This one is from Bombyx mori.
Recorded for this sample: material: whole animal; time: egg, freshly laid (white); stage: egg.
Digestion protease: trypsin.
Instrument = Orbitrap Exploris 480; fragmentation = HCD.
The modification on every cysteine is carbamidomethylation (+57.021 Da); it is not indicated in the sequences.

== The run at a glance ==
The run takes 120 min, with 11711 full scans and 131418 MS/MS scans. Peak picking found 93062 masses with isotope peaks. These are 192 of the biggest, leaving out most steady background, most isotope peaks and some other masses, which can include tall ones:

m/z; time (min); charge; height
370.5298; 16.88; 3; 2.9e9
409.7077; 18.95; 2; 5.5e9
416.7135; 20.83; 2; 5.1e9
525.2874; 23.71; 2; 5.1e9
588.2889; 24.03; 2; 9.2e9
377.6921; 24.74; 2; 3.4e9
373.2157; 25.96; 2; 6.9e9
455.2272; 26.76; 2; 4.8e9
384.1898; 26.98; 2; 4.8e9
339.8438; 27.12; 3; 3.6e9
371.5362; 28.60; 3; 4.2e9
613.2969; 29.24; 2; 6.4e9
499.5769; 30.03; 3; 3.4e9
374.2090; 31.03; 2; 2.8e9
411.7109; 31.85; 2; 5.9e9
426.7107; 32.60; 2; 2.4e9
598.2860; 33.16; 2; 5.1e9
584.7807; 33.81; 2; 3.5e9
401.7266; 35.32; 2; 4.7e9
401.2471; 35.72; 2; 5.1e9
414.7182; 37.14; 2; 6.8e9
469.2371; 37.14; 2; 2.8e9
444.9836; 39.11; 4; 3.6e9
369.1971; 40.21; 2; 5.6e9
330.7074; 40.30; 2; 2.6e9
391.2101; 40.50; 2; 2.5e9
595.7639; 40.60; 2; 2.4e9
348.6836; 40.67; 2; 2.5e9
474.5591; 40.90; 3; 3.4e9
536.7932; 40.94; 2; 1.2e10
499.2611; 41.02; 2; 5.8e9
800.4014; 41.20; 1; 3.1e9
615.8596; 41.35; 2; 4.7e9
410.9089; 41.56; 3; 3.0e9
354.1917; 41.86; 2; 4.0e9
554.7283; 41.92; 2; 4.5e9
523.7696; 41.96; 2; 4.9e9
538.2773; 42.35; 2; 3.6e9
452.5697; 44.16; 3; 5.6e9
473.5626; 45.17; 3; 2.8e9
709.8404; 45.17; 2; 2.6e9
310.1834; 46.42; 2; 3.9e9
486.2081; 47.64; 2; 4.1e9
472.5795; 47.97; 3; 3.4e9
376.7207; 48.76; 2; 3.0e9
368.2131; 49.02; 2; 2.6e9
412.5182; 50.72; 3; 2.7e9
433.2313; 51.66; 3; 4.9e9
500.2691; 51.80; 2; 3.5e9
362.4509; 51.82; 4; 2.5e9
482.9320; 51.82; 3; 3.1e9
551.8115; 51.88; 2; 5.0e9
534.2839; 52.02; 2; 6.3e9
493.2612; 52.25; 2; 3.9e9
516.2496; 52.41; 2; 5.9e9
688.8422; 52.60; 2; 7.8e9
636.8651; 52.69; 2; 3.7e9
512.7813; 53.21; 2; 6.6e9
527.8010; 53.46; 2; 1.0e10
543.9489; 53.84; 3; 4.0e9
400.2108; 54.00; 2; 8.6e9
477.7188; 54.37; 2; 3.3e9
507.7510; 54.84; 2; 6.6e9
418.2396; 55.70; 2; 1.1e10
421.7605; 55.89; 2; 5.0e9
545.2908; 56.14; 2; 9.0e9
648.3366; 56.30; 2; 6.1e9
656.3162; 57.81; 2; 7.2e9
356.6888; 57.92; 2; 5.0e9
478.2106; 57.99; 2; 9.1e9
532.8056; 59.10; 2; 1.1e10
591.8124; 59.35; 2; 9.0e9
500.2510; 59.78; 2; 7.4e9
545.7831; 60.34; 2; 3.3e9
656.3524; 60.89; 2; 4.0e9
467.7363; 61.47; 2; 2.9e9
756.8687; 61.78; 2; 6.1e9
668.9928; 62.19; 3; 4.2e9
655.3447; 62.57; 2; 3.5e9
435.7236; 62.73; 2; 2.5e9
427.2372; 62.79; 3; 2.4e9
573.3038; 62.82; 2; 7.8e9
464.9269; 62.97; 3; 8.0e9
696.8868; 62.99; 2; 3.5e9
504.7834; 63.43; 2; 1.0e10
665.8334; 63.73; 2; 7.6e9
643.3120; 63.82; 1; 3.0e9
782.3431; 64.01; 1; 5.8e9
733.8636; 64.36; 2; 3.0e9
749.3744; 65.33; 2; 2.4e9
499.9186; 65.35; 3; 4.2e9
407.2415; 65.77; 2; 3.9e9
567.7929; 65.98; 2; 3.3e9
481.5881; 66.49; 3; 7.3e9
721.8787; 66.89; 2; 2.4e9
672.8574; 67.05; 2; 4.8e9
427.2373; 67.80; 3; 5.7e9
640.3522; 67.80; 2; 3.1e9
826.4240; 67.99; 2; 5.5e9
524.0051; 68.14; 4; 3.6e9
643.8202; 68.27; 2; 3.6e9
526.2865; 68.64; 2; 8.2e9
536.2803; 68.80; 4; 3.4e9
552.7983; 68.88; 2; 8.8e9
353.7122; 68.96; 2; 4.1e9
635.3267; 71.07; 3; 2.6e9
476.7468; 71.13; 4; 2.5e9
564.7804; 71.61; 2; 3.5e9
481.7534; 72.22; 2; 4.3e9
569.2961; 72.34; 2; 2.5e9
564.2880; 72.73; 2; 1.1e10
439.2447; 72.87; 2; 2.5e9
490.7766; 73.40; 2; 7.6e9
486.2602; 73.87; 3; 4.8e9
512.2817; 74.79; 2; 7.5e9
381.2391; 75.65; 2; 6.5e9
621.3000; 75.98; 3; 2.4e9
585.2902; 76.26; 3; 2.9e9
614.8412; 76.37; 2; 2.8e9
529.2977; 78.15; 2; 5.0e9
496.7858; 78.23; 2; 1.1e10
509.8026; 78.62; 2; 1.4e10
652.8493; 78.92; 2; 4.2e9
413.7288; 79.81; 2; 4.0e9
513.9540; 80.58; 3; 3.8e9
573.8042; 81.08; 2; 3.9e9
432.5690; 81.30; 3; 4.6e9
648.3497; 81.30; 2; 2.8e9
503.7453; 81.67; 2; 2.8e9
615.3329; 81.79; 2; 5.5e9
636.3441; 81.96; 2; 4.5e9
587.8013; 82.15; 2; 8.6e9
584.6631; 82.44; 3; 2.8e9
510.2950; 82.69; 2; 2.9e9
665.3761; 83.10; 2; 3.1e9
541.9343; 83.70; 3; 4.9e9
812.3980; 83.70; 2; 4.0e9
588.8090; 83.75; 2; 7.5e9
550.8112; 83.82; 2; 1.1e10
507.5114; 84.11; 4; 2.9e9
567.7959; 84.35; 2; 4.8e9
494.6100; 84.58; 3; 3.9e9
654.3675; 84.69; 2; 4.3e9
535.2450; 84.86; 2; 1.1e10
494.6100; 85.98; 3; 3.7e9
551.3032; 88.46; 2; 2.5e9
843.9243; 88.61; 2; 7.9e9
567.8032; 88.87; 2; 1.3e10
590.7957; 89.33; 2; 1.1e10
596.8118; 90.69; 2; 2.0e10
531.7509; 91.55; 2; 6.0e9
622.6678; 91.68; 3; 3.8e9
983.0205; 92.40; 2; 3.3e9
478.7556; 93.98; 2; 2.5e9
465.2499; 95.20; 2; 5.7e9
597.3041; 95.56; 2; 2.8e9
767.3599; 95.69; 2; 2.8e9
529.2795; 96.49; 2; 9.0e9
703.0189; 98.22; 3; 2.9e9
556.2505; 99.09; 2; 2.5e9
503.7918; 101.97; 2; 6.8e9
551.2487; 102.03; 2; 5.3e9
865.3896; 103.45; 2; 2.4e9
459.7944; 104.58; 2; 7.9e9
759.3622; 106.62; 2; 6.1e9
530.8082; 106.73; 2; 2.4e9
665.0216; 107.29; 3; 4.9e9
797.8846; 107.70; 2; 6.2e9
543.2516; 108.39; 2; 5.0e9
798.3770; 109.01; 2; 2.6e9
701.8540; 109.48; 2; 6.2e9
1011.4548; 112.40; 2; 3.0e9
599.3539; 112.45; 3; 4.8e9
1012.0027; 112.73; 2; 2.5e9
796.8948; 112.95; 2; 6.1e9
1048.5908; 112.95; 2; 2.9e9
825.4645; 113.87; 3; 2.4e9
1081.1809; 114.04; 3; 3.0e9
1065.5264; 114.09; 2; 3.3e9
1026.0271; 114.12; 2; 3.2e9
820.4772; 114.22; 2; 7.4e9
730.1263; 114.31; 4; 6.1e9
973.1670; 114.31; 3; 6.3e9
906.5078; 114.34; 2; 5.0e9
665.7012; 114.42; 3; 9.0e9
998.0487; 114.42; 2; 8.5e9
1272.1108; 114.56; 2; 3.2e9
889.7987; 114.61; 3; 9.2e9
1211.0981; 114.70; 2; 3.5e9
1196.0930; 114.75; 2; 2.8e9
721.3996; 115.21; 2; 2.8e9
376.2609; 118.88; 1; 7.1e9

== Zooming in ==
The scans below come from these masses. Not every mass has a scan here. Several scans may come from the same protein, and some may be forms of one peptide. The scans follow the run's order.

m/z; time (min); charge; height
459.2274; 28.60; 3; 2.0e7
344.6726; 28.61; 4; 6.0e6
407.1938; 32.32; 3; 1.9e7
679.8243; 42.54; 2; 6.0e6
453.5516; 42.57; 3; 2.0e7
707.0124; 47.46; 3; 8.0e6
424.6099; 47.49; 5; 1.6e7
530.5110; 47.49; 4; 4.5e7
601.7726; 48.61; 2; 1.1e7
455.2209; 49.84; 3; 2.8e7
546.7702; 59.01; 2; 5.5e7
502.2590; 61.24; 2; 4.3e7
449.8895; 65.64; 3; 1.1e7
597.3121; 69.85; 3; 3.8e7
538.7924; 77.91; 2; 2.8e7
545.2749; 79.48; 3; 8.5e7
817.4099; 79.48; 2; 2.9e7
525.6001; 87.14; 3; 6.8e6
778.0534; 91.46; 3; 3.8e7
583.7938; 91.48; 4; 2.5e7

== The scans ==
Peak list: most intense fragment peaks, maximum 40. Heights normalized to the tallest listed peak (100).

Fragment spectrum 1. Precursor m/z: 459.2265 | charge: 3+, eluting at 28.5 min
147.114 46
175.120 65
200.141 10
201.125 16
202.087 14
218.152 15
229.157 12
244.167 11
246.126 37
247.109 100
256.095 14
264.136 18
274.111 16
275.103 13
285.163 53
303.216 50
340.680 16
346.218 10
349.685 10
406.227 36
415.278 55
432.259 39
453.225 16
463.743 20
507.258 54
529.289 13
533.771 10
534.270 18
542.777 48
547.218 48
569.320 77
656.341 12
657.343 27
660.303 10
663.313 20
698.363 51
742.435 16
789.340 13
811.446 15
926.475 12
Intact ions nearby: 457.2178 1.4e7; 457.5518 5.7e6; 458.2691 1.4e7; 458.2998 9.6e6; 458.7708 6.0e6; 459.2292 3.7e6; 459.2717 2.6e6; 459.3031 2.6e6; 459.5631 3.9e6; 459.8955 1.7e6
Peptide: QYASDLEHEKR (0.99)
Fragment assignments:
  175.12 y1
  303.22 y2
  432.26 y3
  569.32 y4
  285.16 y4^2
  698.36 y5
  349.69 y5^2
  811.45 y6
  406.23 y6^2
  926.48 y7
  463.74 y7^2
  507.26 y8^2
  542.78 y9^2
  340.68 y5-H2O^2
  533.77 y9-H2O^2
  275.10 b2-NH3
  547.22 b5-H2O
  660.30 b6-H2O
  789.34 b7-H2O
  264.14 a2
  453.23 precursor-H2O^3

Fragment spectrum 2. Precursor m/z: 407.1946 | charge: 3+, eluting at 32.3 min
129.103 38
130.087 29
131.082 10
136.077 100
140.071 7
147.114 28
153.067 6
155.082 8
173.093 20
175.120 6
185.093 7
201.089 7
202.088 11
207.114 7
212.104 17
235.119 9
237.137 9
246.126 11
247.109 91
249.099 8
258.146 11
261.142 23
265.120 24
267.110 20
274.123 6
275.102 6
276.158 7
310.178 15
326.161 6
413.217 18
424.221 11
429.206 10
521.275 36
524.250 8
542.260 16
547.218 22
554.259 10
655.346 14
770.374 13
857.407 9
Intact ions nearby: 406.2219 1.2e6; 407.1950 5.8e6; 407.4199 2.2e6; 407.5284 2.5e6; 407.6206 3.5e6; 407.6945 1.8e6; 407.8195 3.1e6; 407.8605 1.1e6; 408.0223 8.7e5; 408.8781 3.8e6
Relative to scan 1, this peptide measures about 156.10 Da lighter. Moved by the same mass, divided by the ion's charge: that scan's y3 to 276.16 (y2 here), y4 to 413.22 (y3 here), y4^2 to 207.11 (y3^2 here), y5 to 542.26 (y4 here), y6 to 655.35 (y5 here).
Peptide: QYASDLEHEK (0.99)
Fragment assignments:
  147.11 y1
  276.16 y2
  413.22 y3
  207.11 y3^2
  542.26 y4
  655.35 y5
  770.37 y6
  857.41 y7
  429.21 y7^2
  129.10 y1-H2O
  130.09 y1-NH3
  258.15 y2-H2O
  524.25 y4-H2O
  274.12 b2-H2O
  275.10 b2-NH3
  547.22 b5-H2O
  249.10 int(EH-H2O)
  267.11 int(EH)
  136.08 imm Y

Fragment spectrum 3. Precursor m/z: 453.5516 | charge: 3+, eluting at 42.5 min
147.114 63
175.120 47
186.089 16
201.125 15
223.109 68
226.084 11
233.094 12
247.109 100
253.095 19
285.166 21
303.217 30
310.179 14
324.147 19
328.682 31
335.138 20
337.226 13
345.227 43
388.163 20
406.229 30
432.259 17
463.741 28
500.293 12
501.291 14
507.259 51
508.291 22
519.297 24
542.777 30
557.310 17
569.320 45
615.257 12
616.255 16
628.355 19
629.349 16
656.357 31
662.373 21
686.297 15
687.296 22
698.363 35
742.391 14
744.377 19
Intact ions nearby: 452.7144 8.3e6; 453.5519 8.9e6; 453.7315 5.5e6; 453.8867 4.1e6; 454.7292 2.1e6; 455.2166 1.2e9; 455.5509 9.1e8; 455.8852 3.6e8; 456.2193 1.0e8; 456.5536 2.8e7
Relative to scan 1, this peptide measures about 17.02 Da lighter. Recurring here: scan 1's y3, y4, y4^2, y5, y6^2, y7^2, y8^2 and y9^2.
Peptide: (pyro)-QYASDLEHEKR (0.99)
Fragment assignments:
  175.12 y1
  303.22 y2
  432.26 y3
  569.32 y4
  285.17 y4^2
  698.36 y5
  406.23 y6^2
  463.74 y7^2
  507.26 y8^2
  542.78 y9^2
  247.11 a2

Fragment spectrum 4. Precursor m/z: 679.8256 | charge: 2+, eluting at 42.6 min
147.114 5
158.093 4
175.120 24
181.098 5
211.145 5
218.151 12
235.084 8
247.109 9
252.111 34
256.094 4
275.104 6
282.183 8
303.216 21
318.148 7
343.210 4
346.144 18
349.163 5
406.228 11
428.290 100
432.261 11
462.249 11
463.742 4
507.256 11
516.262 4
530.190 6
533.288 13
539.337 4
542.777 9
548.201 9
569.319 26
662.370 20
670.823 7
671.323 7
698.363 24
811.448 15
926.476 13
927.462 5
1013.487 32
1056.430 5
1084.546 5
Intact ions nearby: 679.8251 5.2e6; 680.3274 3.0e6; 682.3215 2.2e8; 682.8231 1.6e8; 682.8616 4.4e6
The same neutral mass as scan 3, in a different charge state and at about the same time. The peaks in common include that scan's y2, y3, y4, y5, y6^2, y7^2, y8^2 and y9^2.
Peptide: (pyro)-QYASDLEHEKR (0.99)
Fragment assignments:
  175.12 y1
  303.22 y2
  432.26 y3
  569.32 y4
  698.36 y5
  811.45 y6
  406.23 y6^2
  926.48 y7
  463.74 y7^2
  507.26 y8^2
  1084.55 y9
  542.78 y9^2
  275.10 b2
  346.14 b3
  548.20 b5
  1056.43 b9
  158.09 y1-NH3
  530.19 b5-H2O
  247.11 a2
  318.15 a3
  670.82 precursor-H2O^2
  671.32 precursor-H2O^2 iso1

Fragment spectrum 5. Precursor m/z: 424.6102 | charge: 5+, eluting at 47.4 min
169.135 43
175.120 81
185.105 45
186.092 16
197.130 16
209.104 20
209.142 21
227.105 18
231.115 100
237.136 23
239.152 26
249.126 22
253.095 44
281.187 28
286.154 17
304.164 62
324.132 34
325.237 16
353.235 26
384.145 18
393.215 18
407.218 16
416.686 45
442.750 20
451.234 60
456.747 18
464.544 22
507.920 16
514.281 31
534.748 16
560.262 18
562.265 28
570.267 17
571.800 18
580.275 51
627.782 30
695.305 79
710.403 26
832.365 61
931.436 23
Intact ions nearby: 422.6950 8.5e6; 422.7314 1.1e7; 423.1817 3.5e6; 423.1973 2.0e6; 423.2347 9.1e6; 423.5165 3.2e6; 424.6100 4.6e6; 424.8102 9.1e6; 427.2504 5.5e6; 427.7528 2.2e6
Peptide: EFVRPVHDAHVHDEFER (0.99)
Fragment assignments:
  175.12 y1
  304.16 y2
  451.23 y3
  580.28 y4
  695.31 y5
  832.37 y6
  416.69 y6^2
  931.44 y7
  534.75 y8^2
  570.27 y9^2
  627.78 y10^2
  464.54 y11^3
  286.15 y2-H2O
  562.27 y4-H2O
  514.28 b4-H2O
  710.40 b6-H2O
  249.13 a2
  169.14 int(PV-CO)
  197.13 int(PV)
  209.10 int(AH)
  209.14 int(VH-CO)
  237.14 int(VH)
  253.10 int(HD)
  324.13 int(HDA)
  353.24 int(VRP)

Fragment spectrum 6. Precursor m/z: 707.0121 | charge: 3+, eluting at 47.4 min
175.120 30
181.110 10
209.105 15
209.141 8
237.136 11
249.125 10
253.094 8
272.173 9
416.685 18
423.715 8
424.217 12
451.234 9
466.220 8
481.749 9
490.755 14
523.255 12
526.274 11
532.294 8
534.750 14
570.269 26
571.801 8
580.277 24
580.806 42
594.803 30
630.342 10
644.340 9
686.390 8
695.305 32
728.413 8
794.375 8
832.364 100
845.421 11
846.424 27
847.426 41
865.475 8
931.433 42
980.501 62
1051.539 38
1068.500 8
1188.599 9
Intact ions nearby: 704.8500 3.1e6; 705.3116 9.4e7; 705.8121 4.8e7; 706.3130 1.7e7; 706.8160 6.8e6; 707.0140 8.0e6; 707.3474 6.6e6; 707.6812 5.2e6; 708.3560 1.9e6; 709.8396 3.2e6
Same neutral mass as scan 5, in a different charge state and at about the same time. Shared peaks include that scan's y3, y4, y5, y6, y6^2, y7, y8^2 and y9^2.
Peptide: EFVRPVHDAHVHDEFER (0.99)
Fragment assignments:
  175.12 y1
  451.23 y3
  580.28 y4
  695.31 y5
  832.36 y6
  416.69 y6^2
  931.43 y7
  466.22 y7^2
  1068.50 y8
  534.75 y8^2
  570.27 y9^2
  794.38 y13^2
  532.29 b4
  728.41 b6
  865.48 b7
  980.50 b8
  490.76 b8^2
  1051.54 b9
  526.27 b9^2
  1188.60 b10
  594.80 b10^2
  644.34 b11^2
  481.75 b8-H2O^2
  249.13 a2
  181.11 int(AH-CO)
  209.11 int(AH)
  209.14 int(VH-CO)
  237.14 int(VH)
  253.09 int(HD)

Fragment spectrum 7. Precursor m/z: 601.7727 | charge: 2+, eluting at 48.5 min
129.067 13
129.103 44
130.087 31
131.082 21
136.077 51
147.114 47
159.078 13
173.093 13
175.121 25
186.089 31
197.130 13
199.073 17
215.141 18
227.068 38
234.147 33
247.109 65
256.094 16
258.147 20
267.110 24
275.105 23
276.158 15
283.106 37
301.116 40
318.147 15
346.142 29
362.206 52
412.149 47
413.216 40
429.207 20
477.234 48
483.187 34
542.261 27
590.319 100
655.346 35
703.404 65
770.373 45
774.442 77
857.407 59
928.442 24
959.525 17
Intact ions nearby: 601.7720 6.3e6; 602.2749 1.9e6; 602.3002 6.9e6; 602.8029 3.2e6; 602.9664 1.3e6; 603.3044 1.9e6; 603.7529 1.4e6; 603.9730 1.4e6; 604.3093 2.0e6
Against scan 2, this peptide measures about 17.03 Da lighter. Shared peaks include that scan's y1, y2, y3, y4, y5, y6, y7 and y7^2.
Peptide: (pyro)-QYASDLEHEK (0.99)
Fragment assignments:
  147.11 y1
  276.16 y2
  413.22 y3
  542.26 y4
  655.35 y5
  770.37 y6
  857.41 y7
  429.21 y7^2
  928.44 y8
  275.11 b2
  346.14 b3
  129.10 y1-H2O
  130.09 y1-NH3
  258.15 y2-H2O
  247.11 a2
  318.15 a3
  136.08 imm Y

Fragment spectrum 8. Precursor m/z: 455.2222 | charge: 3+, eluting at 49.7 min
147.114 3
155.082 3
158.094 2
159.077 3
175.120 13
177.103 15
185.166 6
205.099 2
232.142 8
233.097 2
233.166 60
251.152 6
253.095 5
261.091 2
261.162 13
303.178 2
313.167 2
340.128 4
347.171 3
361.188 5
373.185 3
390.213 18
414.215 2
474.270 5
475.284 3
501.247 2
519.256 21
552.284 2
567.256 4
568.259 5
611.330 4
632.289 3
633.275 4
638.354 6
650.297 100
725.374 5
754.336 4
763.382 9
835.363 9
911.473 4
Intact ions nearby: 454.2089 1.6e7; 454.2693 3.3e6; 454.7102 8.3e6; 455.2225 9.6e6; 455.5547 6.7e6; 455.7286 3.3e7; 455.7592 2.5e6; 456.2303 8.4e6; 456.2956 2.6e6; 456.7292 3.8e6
Peptide: GFTM(ox)SVNHLADR (0.90)
Fragment assignments:
  175.12 y1
  361.19 y3
  474.27 y4
  611.33 y5
  725.37 y6
  911.47 y8
  205.10 b2
  158.09 y1-NH3
  177.10 a2

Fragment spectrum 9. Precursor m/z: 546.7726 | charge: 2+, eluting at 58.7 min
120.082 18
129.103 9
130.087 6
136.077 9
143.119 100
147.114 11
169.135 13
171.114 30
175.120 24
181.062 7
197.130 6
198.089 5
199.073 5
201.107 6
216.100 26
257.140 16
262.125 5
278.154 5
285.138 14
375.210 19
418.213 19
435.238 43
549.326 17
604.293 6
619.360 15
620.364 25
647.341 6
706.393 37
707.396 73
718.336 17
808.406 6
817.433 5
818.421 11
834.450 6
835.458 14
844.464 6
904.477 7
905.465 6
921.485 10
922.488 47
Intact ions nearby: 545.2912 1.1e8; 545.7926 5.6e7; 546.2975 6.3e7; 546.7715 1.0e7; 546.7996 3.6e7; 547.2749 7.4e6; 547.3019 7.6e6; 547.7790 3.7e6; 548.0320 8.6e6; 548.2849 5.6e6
Peptide: HFATFNPMK (0.99)
Fragment assignments:
  147.11 y1
  278.15 y2
  375.21 y3
  808.41 y7
  285.14 b2
  604.29 b5
  718.34 b6
  129.10 y1-H2O
  130.09 y1-NH3
  257.14 a2
  120.08 imm F
Further peaks fit a co-eluting peptide: GISQSALPYR, 2+, precursor 546.30. Ions: b2 171.11, y1 175.12, y3 435.24, y5 619.36, y6 706.39, y7 834.45, y8 921.49

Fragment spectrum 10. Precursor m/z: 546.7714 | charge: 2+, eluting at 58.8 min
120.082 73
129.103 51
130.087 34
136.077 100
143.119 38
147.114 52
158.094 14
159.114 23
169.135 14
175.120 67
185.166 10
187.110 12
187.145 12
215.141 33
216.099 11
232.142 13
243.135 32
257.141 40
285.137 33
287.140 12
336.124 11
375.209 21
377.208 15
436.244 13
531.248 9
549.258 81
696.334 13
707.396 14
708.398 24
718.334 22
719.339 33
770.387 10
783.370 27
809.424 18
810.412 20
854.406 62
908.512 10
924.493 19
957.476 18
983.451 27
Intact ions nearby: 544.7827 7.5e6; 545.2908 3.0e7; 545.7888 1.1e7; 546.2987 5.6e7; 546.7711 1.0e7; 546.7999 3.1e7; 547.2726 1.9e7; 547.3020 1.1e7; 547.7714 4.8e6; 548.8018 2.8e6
Same precursor as scan 9 and at about the same time. Recurring here: scan 9's b2, b6, y1 and y3.
Peptide: HFATFNPMK (0.90)
Fragment assignments:
  147.11 y1
  375.21 y3
  285.14 b2
  718.33 b6
  129.10 y1-H2O
  130.09 y1-NH3
  257.14 a2
  120.08 imm F

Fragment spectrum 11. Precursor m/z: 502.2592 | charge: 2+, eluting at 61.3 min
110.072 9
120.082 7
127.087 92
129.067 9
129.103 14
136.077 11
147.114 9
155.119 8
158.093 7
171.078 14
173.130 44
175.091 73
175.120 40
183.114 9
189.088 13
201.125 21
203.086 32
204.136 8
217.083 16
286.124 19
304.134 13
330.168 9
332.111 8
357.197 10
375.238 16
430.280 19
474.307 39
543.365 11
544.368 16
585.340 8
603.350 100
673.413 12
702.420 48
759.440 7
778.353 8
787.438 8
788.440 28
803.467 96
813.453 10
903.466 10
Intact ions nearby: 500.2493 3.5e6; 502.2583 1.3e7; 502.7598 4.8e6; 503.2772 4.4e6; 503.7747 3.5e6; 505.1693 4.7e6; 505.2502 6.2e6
Peptide: TDDELAALR (0.90)
Fragment assignments:
  175.12 y1
  430.28 y4
  543.37 y5
  787.44 y7
  217.08 b2
  332.11 b3
  158.09 y1-NH3
  189.09 a2

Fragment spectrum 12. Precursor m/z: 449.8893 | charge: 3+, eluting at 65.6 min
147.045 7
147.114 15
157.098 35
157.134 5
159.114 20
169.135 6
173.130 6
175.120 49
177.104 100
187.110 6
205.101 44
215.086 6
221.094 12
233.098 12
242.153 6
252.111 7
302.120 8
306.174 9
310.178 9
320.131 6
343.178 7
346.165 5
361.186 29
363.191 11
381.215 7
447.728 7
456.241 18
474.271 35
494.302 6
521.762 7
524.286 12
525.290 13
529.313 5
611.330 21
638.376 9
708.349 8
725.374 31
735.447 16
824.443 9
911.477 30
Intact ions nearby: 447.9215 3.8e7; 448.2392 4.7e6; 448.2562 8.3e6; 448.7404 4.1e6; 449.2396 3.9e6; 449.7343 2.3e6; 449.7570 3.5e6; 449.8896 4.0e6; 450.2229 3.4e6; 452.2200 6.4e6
Against scan 8, this peptide measures about 16.00 Da lighter. Recurring here: that scan's b2, y1, y3, y4, y5, y6 and y8.
Peptide: GFTMSVNHLADR (0.99)
Fragment assignments:
  175.12 y1
  361.19 y3
  474.27 y4
  611.33 y5
  725.37 y6
  363.19 y6^2
  824.44 y7
  911.48 y8
  456.24 y8^2
  521.76 y9^2
  205.10 b2
  343.18 y3-H2O
  708.35 y6-NH3
  447.73 y8-NH3^2
  177.10 a2
  159.11 int(SV-CO)
  187.11 int(SV)
  215.09 int(TM-H2O)
  233.10 int(TM)
  252.11 int(NH)
  302.12 int(TMS-H2O)
  320.13 int(TMS)

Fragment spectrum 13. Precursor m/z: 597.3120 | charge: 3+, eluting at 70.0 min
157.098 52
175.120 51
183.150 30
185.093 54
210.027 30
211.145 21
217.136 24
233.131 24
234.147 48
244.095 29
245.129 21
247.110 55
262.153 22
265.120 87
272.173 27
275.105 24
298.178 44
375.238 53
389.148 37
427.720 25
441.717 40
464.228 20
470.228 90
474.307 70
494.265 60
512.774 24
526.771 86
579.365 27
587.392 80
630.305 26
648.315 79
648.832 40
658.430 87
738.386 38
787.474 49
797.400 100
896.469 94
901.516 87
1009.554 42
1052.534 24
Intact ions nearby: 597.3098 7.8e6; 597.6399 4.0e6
Peptide: RYSGPSPHGLPFPYSK (0.90)
Fragment assignments:
  234.15 y2
  494.27 y4
  738.39 y6
  464.23 b4
  648.32 b6
  441.72 b8^2
  470.23 b9^2
  1052.53 b10
  526.77 b10^2
  648.83 b12^2
  630.31 b6-H2O

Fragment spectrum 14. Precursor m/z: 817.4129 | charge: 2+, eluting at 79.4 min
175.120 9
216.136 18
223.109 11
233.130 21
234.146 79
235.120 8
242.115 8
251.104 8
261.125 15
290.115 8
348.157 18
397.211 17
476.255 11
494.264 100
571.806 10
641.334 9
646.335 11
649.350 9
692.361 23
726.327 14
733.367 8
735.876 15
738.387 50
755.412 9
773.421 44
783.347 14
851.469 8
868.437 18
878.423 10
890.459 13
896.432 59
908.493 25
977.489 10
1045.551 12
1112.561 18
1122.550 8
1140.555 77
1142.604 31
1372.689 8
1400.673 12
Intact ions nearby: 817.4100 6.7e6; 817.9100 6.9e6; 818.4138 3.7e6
Against scan 13, this peptide measures about 156.10 Da lighter. Recurring here: that scan's y2, y4 and y6. Moved by the same mass: scan 13's b10 to 896.43 (b9 here).
Peptide: YSGPSPHGLPFPYSK (0.99)
Fragment assignments:
  234.15 y2
  397.21 y3
  494.26 y4
  641.33 y5
  738.39 y6
  851.47 y7
  908.49 y8
  1045.55 y9
  1142.60 y10
  571.81 y10^2
  692.36 y13^2
  735.88 y14^2
  251.10 b2
  726.33 b7
  783.35 b8
  896.43 b9
  1140.56 b11
  1400.67 b13
  216.14 y2-H2O
  476.26 y4-H2O
  290.12 b3-H2O
  878.42 b9-H2O
  1122.55 b11-H2O
  223.11 a2
  868.44 a9
  1112.56 a11
  233.13 int(PY-CO)
  235.12 int(PH)
  242.12 int(SGP)
  261.13 int(PY)
  348.16 int(PYS)
  649.35 int(PHGLPF)

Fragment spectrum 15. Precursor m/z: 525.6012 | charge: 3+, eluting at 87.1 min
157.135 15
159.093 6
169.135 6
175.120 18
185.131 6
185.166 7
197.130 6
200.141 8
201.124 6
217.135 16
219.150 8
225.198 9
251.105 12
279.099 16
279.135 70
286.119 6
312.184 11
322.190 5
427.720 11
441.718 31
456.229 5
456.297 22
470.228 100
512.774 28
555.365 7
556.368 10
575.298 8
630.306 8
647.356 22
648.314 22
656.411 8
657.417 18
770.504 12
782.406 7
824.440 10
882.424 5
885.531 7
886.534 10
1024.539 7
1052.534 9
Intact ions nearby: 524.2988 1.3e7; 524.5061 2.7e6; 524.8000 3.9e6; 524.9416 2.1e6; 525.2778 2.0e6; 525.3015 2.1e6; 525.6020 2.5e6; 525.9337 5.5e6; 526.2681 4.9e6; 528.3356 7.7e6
Against scan 13, this peptide measures about 215.13 Da lighter. The peaks in common include that scan's b6, b8^2, b9^2 and b10. Shifted by that mass: scan 13's y4 to 279.14 (y2 here).
Peptide: RYSGPSPHGLPFPY (0.90)
Fragment assignments:
  279.14 y2
  648.31 b6
  882.42 b8
  441.72 b8^2
  470.23 b9^2
  1052.53 b10
  575.30 b11^2
  630.31 b6-H2O
  1024.54 a10
  251.11 int(YS)

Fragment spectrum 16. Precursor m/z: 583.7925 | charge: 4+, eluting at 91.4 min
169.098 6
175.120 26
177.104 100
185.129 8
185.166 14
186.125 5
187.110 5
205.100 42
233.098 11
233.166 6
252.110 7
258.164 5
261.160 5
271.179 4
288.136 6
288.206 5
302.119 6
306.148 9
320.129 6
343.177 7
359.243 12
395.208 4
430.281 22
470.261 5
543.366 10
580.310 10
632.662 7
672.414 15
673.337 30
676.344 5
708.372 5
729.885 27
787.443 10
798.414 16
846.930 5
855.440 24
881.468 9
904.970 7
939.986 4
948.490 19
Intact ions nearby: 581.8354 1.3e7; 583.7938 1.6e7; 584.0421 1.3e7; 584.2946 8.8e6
Relative to scan 12, this peptide measures about 984.49 Da heavier. The peaks in common include that scan's b2 and y1. Shifted by that mass, divided by the ion's charge: scan 12's y6^2 to 855.44 (y15^2 here), y8^2 to 948.49 (y17^2 here).
Peptide: GFTMSVNHLADRTDDELAALR (0.99)
Fragment assignments:
  175.12 y1
  288.21 y2
  359.24 y3
  430.28 y4
  543.37 y5
  672.41 y6
  787.44 y7
  580.31 y10^2
  729.89 y13^2
  798.41 y14^2
  855.44 y15^2
  904.97 y16^2
  948.49 y17^2
  632.66 y17^3
  676.34 y18^3
  205.10 b2
  306.15 b3
  271.18 y2-NH3
  846.93 y15-NH3^2
  288.14 b3-H2O
  177.10 a2
  169.10 int(SV-H2O)
  185.13 int(LA)
  187.11 int(SV)
  233.10 int(TM)
  252.11 int(NH)
  302.12 int(TMS-H2O)
  320.13 int(TMS)
  343.18 int(ADR)

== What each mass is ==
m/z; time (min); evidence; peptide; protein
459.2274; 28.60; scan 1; QYASDLEHEKR; Counting factor associated protein D (A0A8R2HQW9)
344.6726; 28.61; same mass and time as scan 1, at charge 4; QYASDLEHEKR; Counting factor associated protein D (A0A8R2HQW9)
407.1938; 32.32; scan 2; QYASDLEHEK; Counting factor associated protein D (A0A8R2HQW9)
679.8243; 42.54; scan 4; (pyro)-QYASDLEHEKR; Counting factor associated protein D (A0A8R2HQW9)
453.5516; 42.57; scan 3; (pyro)-QYASDLEHEKR; Counting factor associated protein D (A0A8R2HQW9)
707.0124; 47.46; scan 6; EFVRPVHDAHVHDEFER; Counting factor associated protein D (A0A8R2HQW9)
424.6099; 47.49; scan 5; EFVRPVHDAHVHDEFER; Counting factor associated protein D (A0A8R2HQW9)
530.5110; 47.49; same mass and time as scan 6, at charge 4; EFVRPVHDAHVHDEFER; Counting factor associated protein D (A0A8R2HQW9)
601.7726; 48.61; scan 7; (pyro)-QYASDLEHEK; Counting factor associated protein D (A0A8R2HQW9)
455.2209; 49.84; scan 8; GFTM(ox)SVNHLADR; Counting factor associated protein D (A0A8R2HQW9)
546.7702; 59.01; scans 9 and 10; HFATFNPMK; Counting factor associated protein D (A0A8R2HQW9)
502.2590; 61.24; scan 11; TDDELAALR; Counting factor associated protein D (A0A8R2HQW9)
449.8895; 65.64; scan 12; GFTMSVNHLADR; Counting factor associated protein D (A0A8R2HQW9)
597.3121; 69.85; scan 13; RYSGPSPHGLPFPYSK; Counting factor associated protein D (A0A8R2HQW9)
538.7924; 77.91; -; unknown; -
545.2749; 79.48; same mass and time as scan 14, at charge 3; YSGPSPHGLPFPYSK; Counting factor associated protein D (A0A8R2HQW9)
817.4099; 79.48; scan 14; YSGPSPHGLPFPYSK; Counting factor associated protein D (A0A8R2HQW9)
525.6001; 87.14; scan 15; RYSGPSPHGLPFPY; Counting factor associated protein D (A0A8R2HQW9)
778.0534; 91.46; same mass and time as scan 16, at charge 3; GFTMSVNHLADRTDDELAALR; Counting factor associated protein D (A0A8R2HQW9)
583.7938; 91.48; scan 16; GFTMSVNHLADRTDDELAALR; Counting factor associated protein D (A0A8R2HQW9)

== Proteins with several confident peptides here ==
- Scans 1, 2, 3, 4, 5, 6, 7, 8, 9, 10, 11, 12, 13, 14, 15 and 16: 10 peptides of Counting factor associated protein D (A0A8R2HQW9). These scans cover residues 241-266, 274-284, 304-324 and 327-342 of its 570 residues.